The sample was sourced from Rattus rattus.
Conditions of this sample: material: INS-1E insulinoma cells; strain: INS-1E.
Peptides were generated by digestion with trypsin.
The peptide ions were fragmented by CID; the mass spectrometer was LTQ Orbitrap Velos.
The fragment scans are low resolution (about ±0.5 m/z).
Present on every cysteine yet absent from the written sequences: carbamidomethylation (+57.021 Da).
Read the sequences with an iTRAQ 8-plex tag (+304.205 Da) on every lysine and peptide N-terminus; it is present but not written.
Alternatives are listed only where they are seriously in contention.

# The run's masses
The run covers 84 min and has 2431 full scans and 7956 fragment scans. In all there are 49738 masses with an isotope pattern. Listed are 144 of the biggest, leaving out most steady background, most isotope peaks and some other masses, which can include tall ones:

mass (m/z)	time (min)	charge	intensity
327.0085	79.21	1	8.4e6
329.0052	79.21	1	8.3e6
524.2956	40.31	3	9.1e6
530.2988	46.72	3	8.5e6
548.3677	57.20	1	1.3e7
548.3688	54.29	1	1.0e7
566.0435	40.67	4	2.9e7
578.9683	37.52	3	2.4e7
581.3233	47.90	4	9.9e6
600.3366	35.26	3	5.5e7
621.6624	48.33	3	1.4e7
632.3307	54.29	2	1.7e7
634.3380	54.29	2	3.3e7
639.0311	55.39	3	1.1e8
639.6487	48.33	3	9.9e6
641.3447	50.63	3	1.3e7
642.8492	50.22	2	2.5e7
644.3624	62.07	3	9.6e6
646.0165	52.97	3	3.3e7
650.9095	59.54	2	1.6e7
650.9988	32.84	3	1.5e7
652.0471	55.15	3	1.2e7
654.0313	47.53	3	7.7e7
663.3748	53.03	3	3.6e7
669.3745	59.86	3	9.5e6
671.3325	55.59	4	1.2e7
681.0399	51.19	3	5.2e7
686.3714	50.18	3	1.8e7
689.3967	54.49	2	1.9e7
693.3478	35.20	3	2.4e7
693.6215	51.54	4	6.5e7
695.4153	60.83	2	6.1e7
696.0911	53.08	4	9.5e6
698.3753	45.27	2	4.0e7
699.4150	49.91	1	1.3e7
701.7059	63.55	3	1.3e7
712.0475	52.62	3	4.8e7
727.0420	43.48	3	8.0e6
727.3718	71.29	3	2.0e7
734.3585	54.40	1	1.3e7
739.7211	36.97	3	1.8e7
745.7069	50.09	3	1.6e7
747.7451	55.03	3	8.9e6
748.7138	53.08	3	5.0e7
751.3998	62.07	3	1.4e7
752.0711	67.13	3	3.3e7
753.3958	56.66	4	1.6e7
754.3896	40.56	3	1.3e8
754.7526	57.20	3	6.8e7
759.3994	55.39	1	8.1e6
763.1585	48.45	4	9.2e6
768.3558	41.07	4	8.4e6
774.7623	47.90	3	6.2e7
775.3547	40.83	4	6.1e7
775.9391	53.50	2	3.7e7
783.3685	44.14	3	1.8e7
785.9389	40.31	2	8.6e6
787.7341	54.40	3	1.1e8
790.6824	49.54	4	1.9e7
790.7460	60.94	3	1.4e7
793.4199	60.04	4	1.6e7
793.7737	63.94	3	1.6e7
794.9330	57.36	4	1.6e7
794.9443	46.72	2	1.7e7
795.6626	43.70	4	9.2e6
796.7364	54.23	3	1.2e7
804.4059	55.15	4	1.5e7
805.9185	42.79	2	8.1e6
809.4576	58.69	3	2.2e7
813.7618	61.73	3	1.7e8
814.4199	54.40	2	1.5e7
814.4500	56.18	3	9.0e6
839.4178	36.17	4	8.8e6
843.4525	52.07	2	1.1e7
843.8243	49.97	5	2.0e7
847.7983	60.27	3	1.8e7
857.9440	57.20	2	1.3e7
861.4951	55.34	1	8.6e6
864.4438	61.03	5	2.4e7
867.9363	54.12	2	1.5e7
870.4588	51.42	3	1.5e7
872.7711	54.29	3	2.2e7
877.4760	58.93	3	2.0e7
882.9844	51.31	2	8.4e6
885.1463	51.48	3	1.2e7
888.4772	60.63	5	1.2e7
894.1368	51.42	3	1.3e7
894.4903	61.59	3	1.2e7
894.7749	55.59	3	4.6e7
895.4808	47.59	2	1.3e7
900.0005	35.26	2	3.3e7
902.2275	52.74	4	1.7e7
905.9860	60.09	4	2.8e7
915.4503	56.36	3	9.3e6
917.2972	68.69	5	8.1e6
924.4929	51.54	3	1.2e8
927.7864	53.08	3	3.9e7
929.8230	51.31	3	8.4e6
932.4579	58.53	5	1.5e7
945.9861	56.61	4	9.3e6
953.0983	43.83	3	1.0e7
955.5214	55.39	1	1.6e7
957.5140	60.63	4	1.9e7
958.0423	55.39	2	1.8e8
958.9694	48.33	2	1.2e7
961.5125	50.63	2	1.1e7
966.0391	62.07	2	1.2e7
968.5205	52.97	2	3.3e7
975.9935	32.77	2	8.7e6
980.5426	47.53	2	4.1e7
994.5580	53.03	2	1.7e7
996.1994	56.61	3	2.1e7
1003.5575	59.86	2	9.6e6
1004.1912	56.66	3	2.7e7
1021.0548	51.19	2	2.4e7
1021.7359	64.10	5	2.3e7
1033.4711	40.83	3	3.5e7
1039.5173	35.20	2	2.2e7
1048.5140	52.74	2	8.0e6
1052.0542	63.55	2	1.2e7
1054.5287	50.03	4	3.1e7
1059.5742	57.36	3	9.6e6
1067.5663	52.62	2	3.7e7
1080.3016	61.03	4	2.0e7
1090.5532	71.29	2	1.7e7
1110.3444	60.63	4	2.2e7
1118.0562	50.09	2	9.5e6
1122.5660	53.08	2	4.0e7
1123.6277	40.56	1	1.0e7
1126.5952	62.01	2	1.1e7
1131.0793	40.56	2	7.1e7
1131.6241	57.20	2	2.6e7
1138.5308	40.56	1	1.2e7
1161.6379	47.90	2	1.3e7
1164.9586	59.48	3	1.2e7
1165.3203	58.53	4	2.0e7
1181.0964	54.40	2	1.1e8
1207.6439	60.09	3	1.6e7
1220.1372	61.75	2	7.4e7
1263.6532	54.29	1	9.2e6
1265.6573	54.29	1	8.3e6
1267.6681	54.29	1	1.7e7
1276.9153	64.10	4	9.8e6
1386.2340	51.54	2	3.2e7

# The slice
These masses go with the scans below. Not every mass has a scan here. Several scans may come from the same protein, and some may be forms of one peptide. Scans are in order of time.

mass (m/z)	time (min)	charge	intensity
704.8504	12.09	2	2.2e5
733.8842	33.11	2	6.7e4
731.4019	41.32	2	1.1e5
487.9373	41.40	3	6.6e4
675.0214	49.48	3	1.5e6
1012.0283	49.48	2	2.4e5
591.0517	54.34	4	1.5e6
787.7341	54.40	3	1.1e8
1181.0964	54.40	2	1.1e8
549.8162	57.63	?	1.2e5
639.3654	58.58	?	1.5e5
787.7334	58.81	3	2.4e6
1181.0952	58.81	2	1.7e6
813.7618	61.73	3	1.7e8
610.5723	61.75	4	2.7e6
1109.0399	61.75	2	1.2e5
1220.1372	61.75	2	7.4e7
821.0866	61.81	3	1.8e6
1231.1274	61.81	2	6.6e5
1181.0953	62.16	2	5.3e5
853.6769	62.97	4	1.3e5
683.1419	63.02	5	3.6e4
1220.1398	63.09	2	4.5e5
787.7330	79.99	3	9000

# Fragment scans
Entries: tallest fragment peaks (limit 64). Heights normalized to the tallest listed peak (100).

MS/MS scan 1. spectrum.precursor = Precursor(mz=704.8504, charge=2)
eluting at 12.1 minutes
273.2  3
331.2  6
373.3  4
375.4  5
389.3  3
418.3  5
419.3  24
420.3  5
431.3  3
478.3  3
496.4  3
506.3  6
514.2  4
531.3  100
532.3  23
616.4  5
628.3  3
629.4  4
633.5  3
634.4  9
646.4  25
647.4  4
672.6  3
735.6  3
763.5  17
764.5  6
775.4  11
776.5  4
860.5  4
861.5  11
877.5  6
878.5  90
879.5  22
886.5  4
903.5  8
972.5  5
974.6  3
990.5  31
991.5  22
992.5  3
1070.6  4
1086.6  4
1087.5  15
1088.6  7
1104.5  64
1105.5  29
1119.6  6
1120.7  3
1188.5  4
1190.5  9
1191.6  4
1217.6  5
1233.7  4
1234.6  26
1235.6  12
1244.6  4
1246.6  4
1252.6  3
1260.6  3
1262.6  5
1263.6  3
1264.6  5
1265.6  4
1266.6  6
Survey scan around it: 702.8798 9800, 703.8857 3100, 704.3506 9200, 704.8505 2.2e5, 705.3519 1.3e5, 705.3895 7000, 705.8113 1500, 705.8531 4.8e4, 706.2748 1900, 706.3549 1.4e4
ID: NSQEDLQDR
Confidence: confident, 99%
Other contenders: none
Source protein: Transcription elongation factor A like 3 (Tceal6, M0RBL8, Rattus norvegicus)
Fragment annotation: 273.2 (y2-NH3+) | 418.3 (y3+) | 419.3 (b1+) | 420.3 (b1+ 13C) | 478.3 (a2+) | 506.3 (b2+) | 514.2 (y4-NH3+) | 531.3 (y4+) | 532.3 (y4+ 13C) | 616.4 (b3-H2O+) | 628.3 (y5-H2O+) | 634.4 (b3+) | 646.4 (y5+) | 647.4 (y5+ 13C) | 763.5 (b4+) | 764.5 (b4+ 13C) | 775.4 (y6+) | 776.5 (y6+ 13C) | 860.5 (b5-H2O+) | 861.5 (b5-NH3+) | 878.5 (b5+) | 879.5 (b5+ 13C) | 886.5 (y7-NH3+) | 903.5 (y7+) | 972.5 (y8-H2O+) | 974.6 (b6-NH3+) | 990.5 (y8+) | 1119.6 (b7+) | 1120.7 (b7+ 13C) | 1217.6 (b8-NH3+) | 1234.6 (b8+) | 1235.6 (b8+ 13C)

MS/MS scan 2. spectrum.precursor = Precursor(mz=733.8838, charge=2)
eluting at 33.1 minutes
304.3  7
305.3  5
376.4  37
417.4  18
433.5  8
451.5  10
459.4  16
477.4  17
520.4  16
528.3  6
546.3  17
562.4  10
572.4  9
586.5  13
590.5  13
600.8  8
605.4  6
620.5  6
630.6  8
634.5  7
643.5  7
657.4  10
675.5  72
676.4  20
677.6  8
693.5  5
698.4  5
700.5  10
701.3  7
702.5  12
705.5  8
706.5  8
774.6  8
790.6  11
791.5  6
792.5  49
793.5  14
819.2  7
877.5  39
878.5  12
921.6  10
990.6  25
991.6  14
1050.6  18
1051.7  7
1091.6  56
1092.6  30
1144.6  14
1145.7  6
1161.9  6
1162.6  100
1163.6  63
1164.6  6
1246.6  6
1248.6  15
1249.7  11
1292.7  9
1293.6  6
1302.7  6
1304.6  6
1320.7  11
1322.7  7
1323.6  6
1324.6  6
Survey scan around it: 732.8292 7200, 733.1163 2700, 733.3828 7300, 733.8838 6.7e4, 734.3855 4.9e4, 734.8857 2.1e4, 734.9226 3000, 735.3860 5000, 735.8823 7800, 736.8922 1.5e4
ID: ATISDEEIER
Confidence: confident, 99%
Other contenders: none
Source protein: Charged multivesicular body protein 2B (Chmp2b, A0A8I6AB52, Rattus norvegicus)
Fragment annotation: 304.3 (y2+) | 376.4 (b1+) | 417.4 (y3+) | 459.4 (b2-H2O+) | 477.4 (b2+) | 528.3 (y4-H2O+) | 546.3 (y4+ or y9++) | 562.4 (a3+) | 572.4 (b3-H2O+) | 590.5 (b3+) | 657.4 (y5-H2O+) | 675.5 (y5+) | 676.4 (y5+ 13C) | 774.6 (b5-H2O+) | 790.6 (y6+) | 791.5 (y6+ 13C) | 792.5 (b5+) | 793.5 (b5+ 13C) | 877.5 (y7+) | 878.5 (y7+ 13C) | 921.6 (b6+) | 990.6 (y8+) | 991.6 (y8+ 13C) | 1050.6 (b7+) | 1051.7 (b7+ 13C) | 1091.6 (y9+) | 1092.6 (y9+ 13C) | 1292.7 (b9+) | 1293.6 (b9+ 13C)

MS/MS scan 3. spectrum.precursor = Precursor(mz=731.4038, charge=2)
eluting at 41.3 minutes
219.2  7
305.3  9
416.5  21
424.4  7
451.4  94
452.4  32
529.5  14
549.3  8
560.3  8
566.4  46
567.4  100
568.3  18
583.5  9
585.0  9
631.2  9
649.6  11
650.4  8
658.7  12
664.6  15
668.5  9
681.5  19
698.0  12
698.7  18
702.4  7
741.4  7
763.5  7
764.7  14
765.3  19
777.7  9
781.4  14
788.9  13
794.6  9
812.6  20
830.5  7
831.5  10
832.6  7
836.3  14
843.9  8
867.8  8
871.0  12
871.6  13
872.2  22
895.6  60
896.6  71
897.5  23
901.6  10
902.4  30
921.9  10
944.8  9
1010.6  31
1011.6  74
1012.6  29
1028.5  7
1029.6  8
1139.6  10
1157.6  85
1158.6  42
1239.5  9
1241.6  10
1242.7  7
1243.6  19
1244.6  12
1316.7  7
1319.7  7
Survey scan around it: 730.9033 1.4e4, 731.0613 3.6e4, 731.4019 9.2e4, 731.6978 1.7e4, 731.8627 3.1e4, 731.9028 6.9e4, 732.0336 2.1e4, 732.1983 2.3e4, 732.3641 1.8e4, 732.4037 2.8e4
ID: FDTIDDK
Confidence: confident, 99%
Other contenders: none
Source protein: Signal recognition particle receptor subunit alpha (Srpra, Q3KRC3, Rattus norvegicus)
Fragment annotation: 424.4 (a1+) | 451.4 (y1+) | 549.3 (b2-H2O+ or y2-NH3+) | 566.4 (y2+) | 567.4 (b2+) | 568.3 (b2+ 13C) | 668.5 (b3+) | 681.5 (y3+) | 763.5 (b4-H2O+) | 781.4 (b4+) | 794.6 (y4+) | 895.6 (y5+) | 896.6 (b5+) | 897.5 (b5+ 13C) | 1010.6 (y6+) | 1011.6 (b6+) | 1012.6 (b6+ 13C)

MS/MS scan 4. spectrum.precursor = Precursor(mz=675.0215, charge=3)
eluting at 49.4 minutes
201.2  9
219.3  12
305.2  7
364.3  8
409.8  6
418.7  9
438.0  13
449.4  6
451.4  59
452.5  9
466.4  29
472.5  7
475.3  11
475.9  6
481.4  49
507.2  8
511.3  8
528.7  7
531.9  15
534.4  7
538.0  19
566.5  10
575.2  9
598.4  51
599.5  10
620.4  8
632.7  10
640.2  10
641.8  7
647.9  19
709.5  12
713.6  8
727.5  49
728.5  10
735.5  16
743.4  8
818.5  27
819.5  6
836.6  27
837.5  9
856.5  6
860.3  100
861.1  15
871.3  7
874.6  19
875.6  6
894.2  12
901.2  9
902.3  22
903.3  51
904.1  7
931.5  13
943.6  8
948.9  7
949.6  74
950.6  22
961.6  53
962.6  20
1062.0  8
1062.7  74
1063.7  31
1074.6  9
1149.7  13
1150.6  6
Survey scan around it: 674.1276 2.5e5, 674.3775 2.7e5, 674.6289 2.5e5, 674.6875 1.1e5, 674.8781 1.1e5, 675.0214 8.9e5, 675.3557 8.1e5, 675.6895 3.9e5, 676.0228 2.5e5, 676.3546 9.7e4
ID: SDLDTLLSM(+15.99)EM(+15.99)K
Confidence: confident, 99%
Other contenders: none
Source protein: Engulfment and cell motility 2 (Elmo2, A0A8I6G6K9, Rattus norvegicus)
Fragment annotation: 364.3 (y3++ or a1+) | 438.0 (y4++) | 451.4 (y1+) | 452.5 (y1+ 13C) | 466.4 (b6-H2O++) | 475.3 (b6++) | 481.4 (y5++) | 507.2 (b2+) | 531.9 (b7++) | 538.0 (y6++) | 566.5 (b8-H2O++) | 598.4 (y2+) | 599.5 (y2+ 13C) | 620.4 (b3+) | 640.2 (b9-H2O++) | 709.5 (y3-H2O+) | 713.6 (b10++) | 727.5 (y3+) | 728.5 (y3+ 13C) | 735.5 (b4+) | 818.5 (b5-H2O+) | 819.5 (b5-H2O+ 13C) | 836.6 (b5+) | 837.5 (b5+ 13C) | 856.5 (y4-H2O+) | 874.6 (y4+) | 875.6 (y4+ 13C) | 943.6 (y5-H2O+) | 949.6 (b6+) | 950.6 (b6+ 13C) | 961.6 (y5+) | 962.6 (y5+ 13C) | 1062.7 (b7+) | 1063.7 (b7+ 13C) | 1074.6 (y6+) | 1149.7 (b8+) | 1150.6 (b8+ 13C)

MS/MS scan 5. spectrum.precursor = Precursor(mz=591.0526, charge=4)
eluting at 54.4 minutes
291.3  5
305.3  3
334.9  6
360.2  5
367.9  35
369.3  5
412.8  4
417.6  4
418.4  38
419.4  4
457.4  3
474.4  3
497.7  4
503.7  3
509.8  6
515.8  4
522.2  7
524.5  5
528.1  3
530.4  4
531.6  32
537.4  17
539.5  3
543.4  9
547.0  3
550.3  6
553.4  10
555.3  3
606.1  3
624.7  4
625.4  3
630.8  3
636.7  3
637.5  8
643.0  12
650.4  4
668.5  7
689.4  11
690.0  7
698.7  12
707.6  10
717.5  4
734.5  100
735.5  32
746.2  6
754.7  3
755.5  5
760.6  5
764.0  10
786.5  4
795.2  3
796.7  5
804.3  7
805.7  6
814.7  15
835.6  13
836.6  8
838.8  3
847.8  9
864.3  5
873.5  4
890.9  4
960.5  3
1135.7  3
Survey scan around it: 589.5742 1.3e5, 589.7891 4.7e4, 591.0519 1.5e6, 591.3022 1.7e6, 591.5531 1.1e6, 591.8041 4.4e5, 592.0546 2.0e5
ID: LYSSSDDVIELTPSNFNR
Confidence: confident, 99%
Other contenders: none
Source protein: Protein disulfide-isomerase A6 (Pdia6, Q63081, Rattus norvegicus)
Fragment annotation: 367.9 (y6++) | 418.4 (b1+) | 539.5 (y9++) | 553.4 (a2+) | 637.5 (y5+) | 643.0 (b9++) | 668.5 (b3+) | 698.7 (b10-H2O++) | 707.6 (b10++) | 734.5 (y6+) | 735.5 (y6+ 13C) | 760.6 (y13++) | 764.0 (b11++) | 814.7 (b12++) | 835.6 (y7+) | 836.6 (y7+ 13C) | 847.8 (y15++)

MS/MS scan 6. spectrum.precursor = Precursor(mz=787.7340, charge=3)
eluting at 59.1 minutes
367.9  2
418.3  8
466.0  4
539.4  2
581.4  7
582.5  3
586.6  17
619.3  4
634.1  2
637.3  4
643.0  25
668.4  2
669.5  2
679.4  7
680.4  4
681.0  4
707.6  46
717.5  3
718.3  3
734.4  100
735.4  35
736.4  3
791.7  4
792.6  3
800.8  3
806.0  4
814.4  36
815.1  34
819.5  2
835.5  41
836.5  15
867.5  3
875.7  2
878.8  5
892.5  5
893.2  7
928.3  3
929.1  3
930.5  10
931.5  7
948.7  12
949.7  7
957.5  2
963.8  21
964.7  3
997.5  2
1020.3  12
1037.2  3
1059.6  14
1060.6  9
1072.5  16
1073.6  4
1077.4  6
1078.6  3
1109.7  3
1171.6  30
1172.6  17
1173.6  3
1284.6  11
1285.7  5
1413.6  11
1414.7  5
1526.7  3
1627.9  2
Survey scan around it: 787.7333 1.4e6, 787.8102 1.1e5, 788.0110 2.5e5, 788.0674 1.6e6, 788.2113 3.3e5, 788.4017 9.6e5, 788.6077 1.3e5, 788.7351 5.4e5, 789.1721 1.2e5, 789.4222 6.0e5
The same neutral mass as scan 5, at another charge, but 5 min later. Recurring here: that scan's b3+, b9++, b10++, b12++, y5+, y6+, y7+ and y9++.
ID: LYSSSDDVIELTPSNFNR
Confidence: confident, 99%
Other contenders: none
Source protein: Protein disulfide-isomerase A6 (Pdia6, Q63081, Rattus norvegicus)
Fragment annotation: 418.3 (b1+) | 539.4 (y9++) | 581.4 (b2+) | 582.5 (b2+ 13C) | 586.6 (b8++ or y10-H2O++) | 619.3 (y5-H2O+) | 637.3 (y5+) | 643.0 (b9++) | 668.4 (b3+) | 707.6 (b10++) | 734.4 (y6+) | 735.4 (y6+ 13C) | 814.4 (b12++) | 835.5 (y7+) | 836.5 (y7+ 13C) | 930.5 (y8-H2O+) | 948.7 (y8+) | 949.7 (y8+ 13C) | 957.5 (b6+) | 963.8 (b15++) | 1037.2 (b16++) | 1059.6 (y9-H2O+) | 1060.6 (y9-H2O+ 13C) | 1072.5 (b7+) | 1073.6 (b7+ 13C) | 1077.4 (y9+) | 1171.6 (b8+) | 1172.6 (b8+ 13C) | 1284.6 (b9+) | 1285.7 (b9+ 13C) | 1413.6 (b10+) | 1414.7 (b10+ 13C) | 1526.7 (b11+) | 1627.9 (b12+)

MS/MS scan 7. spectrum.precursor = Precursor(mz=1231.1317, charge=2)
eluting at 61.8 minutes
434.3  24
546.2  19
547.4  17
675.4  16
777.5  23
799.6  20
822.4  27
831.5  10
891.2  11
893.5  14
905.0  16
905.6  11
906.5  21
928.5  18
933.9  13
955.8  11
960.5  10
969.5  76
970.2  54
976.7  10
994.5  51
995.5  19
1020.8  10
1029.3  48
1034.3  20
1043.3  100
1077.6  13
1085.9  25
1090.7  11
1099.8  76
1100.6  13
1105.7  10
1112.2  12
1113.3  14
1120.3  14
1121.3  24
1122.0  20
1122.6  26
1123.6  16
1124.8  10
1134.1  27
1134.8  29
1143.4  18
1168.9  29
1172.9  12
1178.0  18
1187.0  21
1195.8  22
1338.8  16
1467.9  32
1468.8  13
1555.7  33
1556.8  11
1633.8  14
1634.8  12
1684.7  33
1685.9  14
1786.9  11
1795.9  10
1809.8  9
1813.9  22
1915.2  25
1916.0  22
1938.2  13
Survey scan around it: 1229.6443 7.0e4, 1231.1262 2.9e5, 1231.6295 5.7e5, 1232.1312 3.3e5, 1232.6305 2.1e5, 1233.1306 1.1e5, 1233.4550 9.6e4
ID: ELTEEKETAFEFLSSA with a sodium ion in place of a proton (+21.982 Da); the site is not settled
Confidence: probable, 90%
Other contenders: none
Source protein: Malate dehydrogenase, cytoplasmic (Mdh1, O88989, Rattus norvegicus)
Fragment annotation: 434.3 (b1+) | 547.4 (b2+) | 675.4 (y6+) | 777.5 (b4+) | 822.4 (y7+) | 893.5 (y8+) | 906.5 (b5+) | 969.5 (b11++) | 994.5 (y9+) | 995.5 (y9+ 13C) | 1043.3 (b12++) | 1099.8 (b13++) | 1143.4 (b14++) | 1338.8 (b6+) | 1467.9 (b7+) | 1468.8 (b7+ 13C) | 1555.7 (y11+) | 1556.8 (y11+ 13C) | 1684.7 (y12+) | 1685.9 (y12+ 13C) | 1786.9 (b10+) | 1795.9 (y13-H2O+) | 1813.9 (y13+) | 1938.2 (b11+)

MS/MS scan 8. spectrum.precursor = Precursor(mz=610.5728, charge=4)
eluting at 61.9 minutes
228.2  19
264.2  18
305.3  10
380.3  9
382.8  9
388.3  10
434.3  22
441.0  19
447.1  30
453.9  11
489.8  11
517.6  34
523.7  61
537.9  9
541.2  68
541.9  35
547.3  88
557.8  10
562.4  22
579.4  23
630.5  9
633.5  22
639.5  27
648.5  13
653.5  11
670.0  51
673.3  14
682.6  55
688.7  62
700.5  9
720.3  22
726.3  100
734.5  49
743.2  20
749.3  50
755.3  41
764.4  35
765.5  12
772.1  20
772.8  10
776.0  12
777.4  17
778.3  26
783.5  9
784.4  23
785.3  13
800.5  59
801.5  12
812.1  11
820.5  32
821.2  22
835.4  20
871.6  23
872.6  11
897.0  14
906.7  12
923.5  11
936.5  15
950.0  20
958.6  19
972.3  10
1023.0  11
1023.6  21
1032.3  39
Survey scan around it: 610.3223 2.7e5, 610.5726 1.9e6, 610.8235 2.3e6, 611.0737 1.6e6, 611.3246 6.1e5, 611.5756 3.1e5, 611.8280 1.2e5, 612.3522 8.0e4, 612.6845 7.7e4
Compared with scan 7, the neutral mass is about 21.99 Da lighter. The peaks in common include scan 7's b1+, b2+, b4+ and b5+. Shifted by that mass, divided by the ion's charge: scan 7's b11++ to 958.6, b12++ to 1032.3, y6+ to 653.5, y7+ to 800.5, y8+ to 871.6.
ID: ELTEEKETAFEFLSSA
Confidence: confident, 99%
Other contenders: none
Source protein: Malate dehydrogenase, cytoplasmic (Mdh1, O88989, Rattus norvegicus)
Fragment annotation: 264.2 (y3+) | 434.3 (b1+) | 547.3 (b2+) | 630.5 (b3-H2O+) | 648.5 (b3+) | 653.5 (y6+) | 670.0 (b6++) | 734.5 (b7++) | 777.4 (b4+) | 800.5 (y7+) | 801.5 (y7+ 13C) | 820.5 (b9++) | 871.6 (y8+) | 872.6 (y8+ 13C) | 906.7 (b5+) | 958.6 (b11++) | 972.3 (y9+) | 1032.3 (b12++)

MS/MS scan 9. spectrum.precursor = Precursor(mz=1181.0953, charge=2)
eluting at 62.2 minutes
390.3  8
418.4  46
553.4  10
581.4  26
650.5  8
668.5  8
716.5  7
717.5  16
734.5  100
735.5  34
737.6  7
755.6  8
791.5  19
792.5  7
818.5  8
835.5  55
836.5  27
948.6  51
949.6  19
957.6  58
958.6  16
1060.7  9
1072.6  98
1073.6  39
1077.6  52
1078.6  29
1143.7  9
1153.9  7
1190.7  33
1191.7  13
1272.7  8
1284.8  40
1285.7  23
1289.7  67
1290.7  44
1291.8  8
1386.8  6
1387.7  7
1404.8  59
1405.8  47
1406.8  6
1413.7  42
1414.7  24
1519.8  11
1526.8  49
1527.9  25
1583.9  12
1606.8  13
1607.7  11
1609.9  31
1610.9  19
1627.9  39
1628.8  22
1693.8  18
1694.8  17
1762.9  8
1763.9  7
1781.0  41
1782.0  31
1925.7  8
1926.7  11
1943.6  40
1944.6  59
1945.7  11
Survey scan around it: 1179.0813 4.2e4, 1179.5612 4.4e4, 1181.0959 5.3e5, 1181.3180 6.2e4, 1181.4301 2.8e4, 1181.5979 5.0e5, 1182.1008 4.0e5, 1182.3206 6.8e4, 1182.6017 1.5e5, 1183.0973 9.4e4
Same neutral mass as scan 6, at another charge, but 3 min later. Recurring here: scan 6's b9+, b10+, b11+, b12+, y6+, y7+, y8+ and y9+.
ID: LYSSSDDVIELTPSNFNR
Confidence: confident, 99%
Other contenders: none
Source protein: Protein disulfide-isomerase A6 (Pdia6, Q63081, Rattus norvegicus)
Fragment annotation: 390.3 (a1+) | 418.4 (b1+) | 553.4 (a2+) | 581.4 (b2+) | 650.5 (b3-H2O+) | 668.5 (b3+) | 716.5 (y6-H2O+) | 717.5 (y6-NH3+) | 734.5 (y6+) | 735.5 (y6+ 13C) | 737.6 (b4-H2O+) | 755.6 (b4+) | 818.5 (y7-NH3+) | 835.5 (y7+) | 836.5 (y7+ 13C) | 948.6 (y8+) | 949.6 (y8+ 13C) | 957.6 (b6+) | 958.6 (b6+ 13C) | 1060.7 (y9-NH3+) | 1072.6 (b7+) | 1073.6 (b7+ 13C) | 1077.6 (y9+) | 1078.6 (y9+ 13C) | 1143.7 (a8+) | 1153.9 (b8-H2O+) | 1190.7 (y10+) | 1191.7 (y10+ 13C) | 1272.7 (y11-NH3+) | 1284.8 (b9+) | 1285.7 (b9+ 13C) | 1289.7 (y11+) | 1290.7 (y11+ 13C) | 1386.8 (y12-H2O+) | 1387.7 (y12-NH3+) | 1404.8 (y12+) | 1405.8 (y12+ 13C) | 1413.7 (b10+) | 1414.7 (b10+ 13C) | 1519.8 (y13+) | 1526.8 (b11+) | 1527.9 (b11+ 13C) | 1606.8 (y14+) | 1607.7 (y14+ 13C) | 1609.9 (b12-H2O+) | 1610.9 (b12-H2O+ 13C) | 1627.9 (b12+) | 1628.8 (b12+ 13C) | 1693.8 (y15+) | 1694.8 (y15+ 13C) | 1762.9 (y16-H2O+) | 1781.0 (y16+) | 1782.0 (y16+ 13C)

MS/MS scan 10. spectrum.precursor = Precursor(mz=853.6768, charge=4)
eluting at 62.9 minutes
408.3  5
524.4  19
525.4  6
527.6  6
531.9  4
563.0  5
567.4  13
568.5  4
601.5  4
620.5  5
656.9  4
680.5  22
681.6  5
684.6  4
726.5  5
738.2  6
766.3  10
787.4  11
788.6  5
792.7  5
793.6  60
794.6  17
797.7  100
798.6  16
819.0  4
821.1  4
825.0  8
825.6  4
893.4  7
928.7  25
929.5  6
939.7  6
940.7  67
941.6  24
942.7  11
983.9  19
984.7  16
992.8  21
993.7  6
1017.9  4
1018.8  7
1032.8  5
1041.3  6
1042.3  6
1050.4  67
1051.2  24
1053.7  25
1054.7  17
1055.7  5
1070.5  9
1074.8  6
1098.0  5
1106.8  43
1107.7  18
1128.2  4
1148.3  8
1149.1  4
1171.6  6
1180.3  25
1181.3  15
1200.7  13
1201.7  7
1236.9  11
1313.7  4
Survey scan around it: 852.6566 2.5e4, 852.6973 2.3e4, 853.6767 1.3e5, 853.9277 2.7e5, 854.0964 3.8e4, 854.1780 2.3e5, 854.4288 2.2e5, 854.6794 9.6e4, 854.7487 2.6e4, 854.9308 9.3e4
ID: FDLLFIM(+15.99)LDQM(+15.99)DPEQDREISDHVLR
Confidence: confident, 99%
Other contenders: none
Source protein: DNA replication licensing factor MCM3 (Mcm3, D3ZFP4, Rattus norvegicus)
Fragment annotation: 524.4 (y4+) | 525.4 (y4+ 13C) | 563.0 (y9++) | 567.4 (b2+) | 568.5 (b2+ 13C) | 620.5 (y10++) | 680.5 (b3+) | 681.6 (b3+ 13C) | 684.6 (y11++) | 726.5 (y6+) | 787.4 (y19+++) | 793.6 (b4+) | 794.6 (b4+ 13C) | 797.7 (y13++) | 928.7 (y15++) | 940.7 (b5+) | 941.6 (b5+ 13C) | 992.8 (y16++) | 1050.4 (y17++) | 1053.7 (b6+) | 1054.7 (b6+ 13C) | 1106.8 (y18++) | 1180.3 (y19++) | 1200.7 (b7+) | 1201.7 (b7+ 13C) | 1236.9 (y20++) | 1313.7 (b8+)

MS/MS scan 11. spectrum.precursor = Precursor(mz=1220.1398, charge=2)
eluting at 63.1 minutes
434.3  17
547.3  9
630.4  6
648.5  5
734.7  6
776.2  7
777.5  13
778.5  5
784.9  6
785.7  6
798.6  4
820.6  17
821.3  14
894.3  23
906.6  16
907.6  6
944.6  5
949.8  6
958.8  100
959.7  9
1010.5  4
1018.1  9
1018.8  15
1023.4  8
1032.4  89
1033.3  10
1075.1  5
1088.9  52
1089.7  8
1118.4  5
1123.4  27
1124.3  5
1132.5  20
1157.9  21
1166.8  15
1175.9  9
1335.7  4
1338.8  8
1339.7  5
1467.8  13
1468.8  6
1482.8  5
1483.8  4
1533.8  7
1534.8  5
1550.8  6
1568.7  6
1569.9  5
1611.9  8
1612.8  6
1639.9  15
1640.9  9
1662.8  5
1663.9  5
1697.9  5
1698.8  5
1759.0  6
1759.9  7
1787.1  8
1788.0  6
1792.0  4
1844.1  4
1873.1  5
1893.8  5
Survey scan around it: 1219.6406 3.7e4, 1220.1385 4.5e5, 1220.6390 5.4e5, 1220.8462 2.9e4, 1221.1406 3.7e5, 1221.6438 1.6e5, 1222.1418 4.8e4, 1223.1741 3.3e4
The same neutral mass as scan 8, at another charge. Shared peaks include scan 8's b1+, b2+, b3+, b4+, b5+, b9++, b11++ and b12++.
ID: ELTEEKETAFEFLSSA
Confidence: confident, 99%
Other contenders: none
Source protein: Malate dehydrogenase, cytoplasmic (Mdh1, O88989, Rattus norvegicus)
Fragment annotation: 434.3 (b1+) | 547.3 (b2+) | 630.4 (b3-H2O+) | 648.5 (b3+) | 777.5 (b4+) | 778.5 (b4+ 13C) | 784.9 (b8++) | 820.6 (b9++) | 894.3 (b10++) | 906.6 (b5+) | 907.6 (b5+ 13C) | 958.8 (b11++) | 1032.4 (b12++) | 1088.9 (b13++) | 1132.5 (b14++) | 1166.8 (b15-H2O++) | 1175.9 (b15++) | 1338.8 (b6+) | 1339.7 (b6+ 13C) | 1467.8 (b7+) | 1468.8 (b7+ 13C) | 1533.8 (y11+) | 1534.8 (y11+ 13C) | 1550.8 (b8-H2O+) | 1568.7 (b8+) | 1569.9 (b8+ 13C) | 1611.9 (a9+) | 1639.9 (b9+) | 1640.9 (b9+ 13C) | 1662.8 (y12+) | 1663.9 (y12+ 13C) | 1759.0 (a10+) | 1787.1 (b10+) | 1788.0 (b10+ 13C) | 1792.0 (y13+)

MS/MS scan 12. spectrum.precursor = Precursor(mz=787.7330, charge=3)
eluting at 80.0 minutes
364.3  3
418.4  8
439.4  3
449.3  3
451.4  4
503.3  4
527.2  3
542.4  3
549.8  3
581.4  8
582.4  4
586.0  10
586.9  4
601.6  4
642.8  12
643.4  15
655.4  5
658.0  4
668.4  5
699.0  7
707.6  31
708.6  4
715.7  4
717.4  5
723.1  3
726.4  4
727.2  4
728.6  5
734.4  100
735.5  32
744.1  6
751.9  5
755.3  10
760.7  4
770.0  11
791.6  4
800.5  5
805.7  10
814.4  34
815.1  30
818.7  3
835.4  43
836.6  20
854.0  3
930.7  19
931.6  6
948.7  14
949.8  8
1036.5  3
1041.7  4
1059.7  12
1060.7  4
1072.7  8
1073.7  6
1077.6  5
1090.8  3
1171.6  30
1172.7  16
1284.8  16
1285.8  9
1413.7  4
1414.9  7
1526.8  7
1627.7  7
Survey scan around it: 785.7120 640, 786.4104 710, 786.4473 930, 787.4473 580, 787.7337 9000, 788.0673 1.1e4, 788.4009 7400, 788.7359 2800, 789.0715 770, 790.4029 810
The same neutral mass as scan 9, at another charge, but 18 min later. Shared peaks include scan 9's b3+, b9+, b10+, b11+, y6+, y7+, y8+ and y9+.
ID: LYSSSDDVIELTPSNFNR
Confidence: confident, 99%
Other contenders: none
Source protein: Protein disulfide-isomerase A6 (Pdia6, Q63081, Rattus norvegicus)
Fragment annotation: 418.4 (b1+) | 581.4 (b2+) | 642.8 (b9++) | 668.4 (b3+) | 707.6 (b10++) | 717.4 (y6-NH3+) | 734.4 (y6+) | 735.5 (y6+ 13C) | 755.3 (b4+ or b11-H2O++) | 760.7 (y13++) | 805.7 (b12-H2O++) | 814.4 (b12++) | 835.4 (y7+) | 836.6 (y7+ 13C) | 854.0 (b13-H2O++) | 930.7 (y8-H2O+) | 948.7 (y8+) | 949.8 (y8+ 13C) | 1077.6 (y9+) | 1171.6 (b8+) | 1172.7 (b8+ 13C) | 1284.8 (b9+) | 1285.8 (b9+ 13C) | 1413.7 (b10+) | 1526.8 (b11+)

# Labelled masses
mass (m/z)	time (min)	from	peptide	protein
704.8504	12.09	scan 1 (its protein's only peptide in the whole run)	NSQEDLQDR	Tceal6 (rests on one peptide)
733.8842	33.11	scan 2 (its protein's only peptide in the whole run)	ATISDEEIER	Chmp2b (rests on one peptide)
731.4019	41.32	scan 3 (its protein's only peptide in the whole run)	FDTIDDK	Srpra (rests on one peptide)
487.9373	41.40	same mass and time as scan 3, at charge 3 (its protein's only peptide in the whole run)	FDTIDDK	Srpra (rests on one peptide)
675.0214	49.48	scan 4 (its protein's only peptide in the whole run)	SDLDTLLSM(+15.99)EM(+15.99)K	Elmo2 (rests on one peptide)
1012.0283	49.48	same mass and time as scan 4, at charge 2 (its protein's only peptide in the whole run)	SDLDTLLSM(+15.99)EM(+15.99)K	Elmo2 (rests on one peptide)
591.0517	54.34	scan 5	LYSSSDDVIELTPSNFNR	Pdia6
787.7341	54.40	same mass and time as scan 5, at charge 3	LYSSSDDVIELTPSNFNR	Pdia6
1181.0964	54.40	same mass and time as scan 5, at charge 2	LYSSSDDVIELTPSNFNR	Pdia6
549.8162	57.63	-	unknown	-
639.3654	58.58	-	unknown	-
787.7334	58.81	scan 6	LYSSSDDVIELTPSNFNR	Pdia6
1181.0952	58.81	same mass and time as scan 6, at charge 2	LYSSSDDVIELTPSNFNR	Pdia6
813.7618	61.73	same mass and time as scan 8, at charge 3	ELTEEKETAFEFLSSA	Mdh1
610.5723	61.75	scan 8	ELTEEKETAFEFLSSA	Mdh1
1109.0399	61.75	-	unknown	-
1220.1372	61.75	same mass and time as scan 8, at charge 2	ELTEEKETAFEFLSSA	Mdh1
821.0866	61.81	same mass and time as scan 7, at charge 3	ELTEEKETAFEFLSSA + a sodium ion in place of a proton (+21.982 Da) (site open)	Mdh1
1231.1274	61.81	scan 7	ELTEEKETAFEFLSSA and a sodium ion in place of a proton (+21.982 Da), position not fixed by the fragments	Mdh1
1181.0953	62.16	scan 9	LYSSSDDVIELTPSNFNR	Pdia6
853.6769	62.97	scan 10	FDLLFIM(+15.99)LDQM(+15.99)DPEQDREISDHVLR	Mcm3
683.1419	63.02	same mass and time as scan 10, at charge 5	FDLLFIM(+15.99)LDQM(+15.99)DPEQDREISDHVLR	Mcm3
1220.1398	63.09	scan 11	ELTEEKETAFEFLSSA	Mdh1
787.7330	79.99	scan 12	LYSSSDDVIELTPSNFNR	Pdia6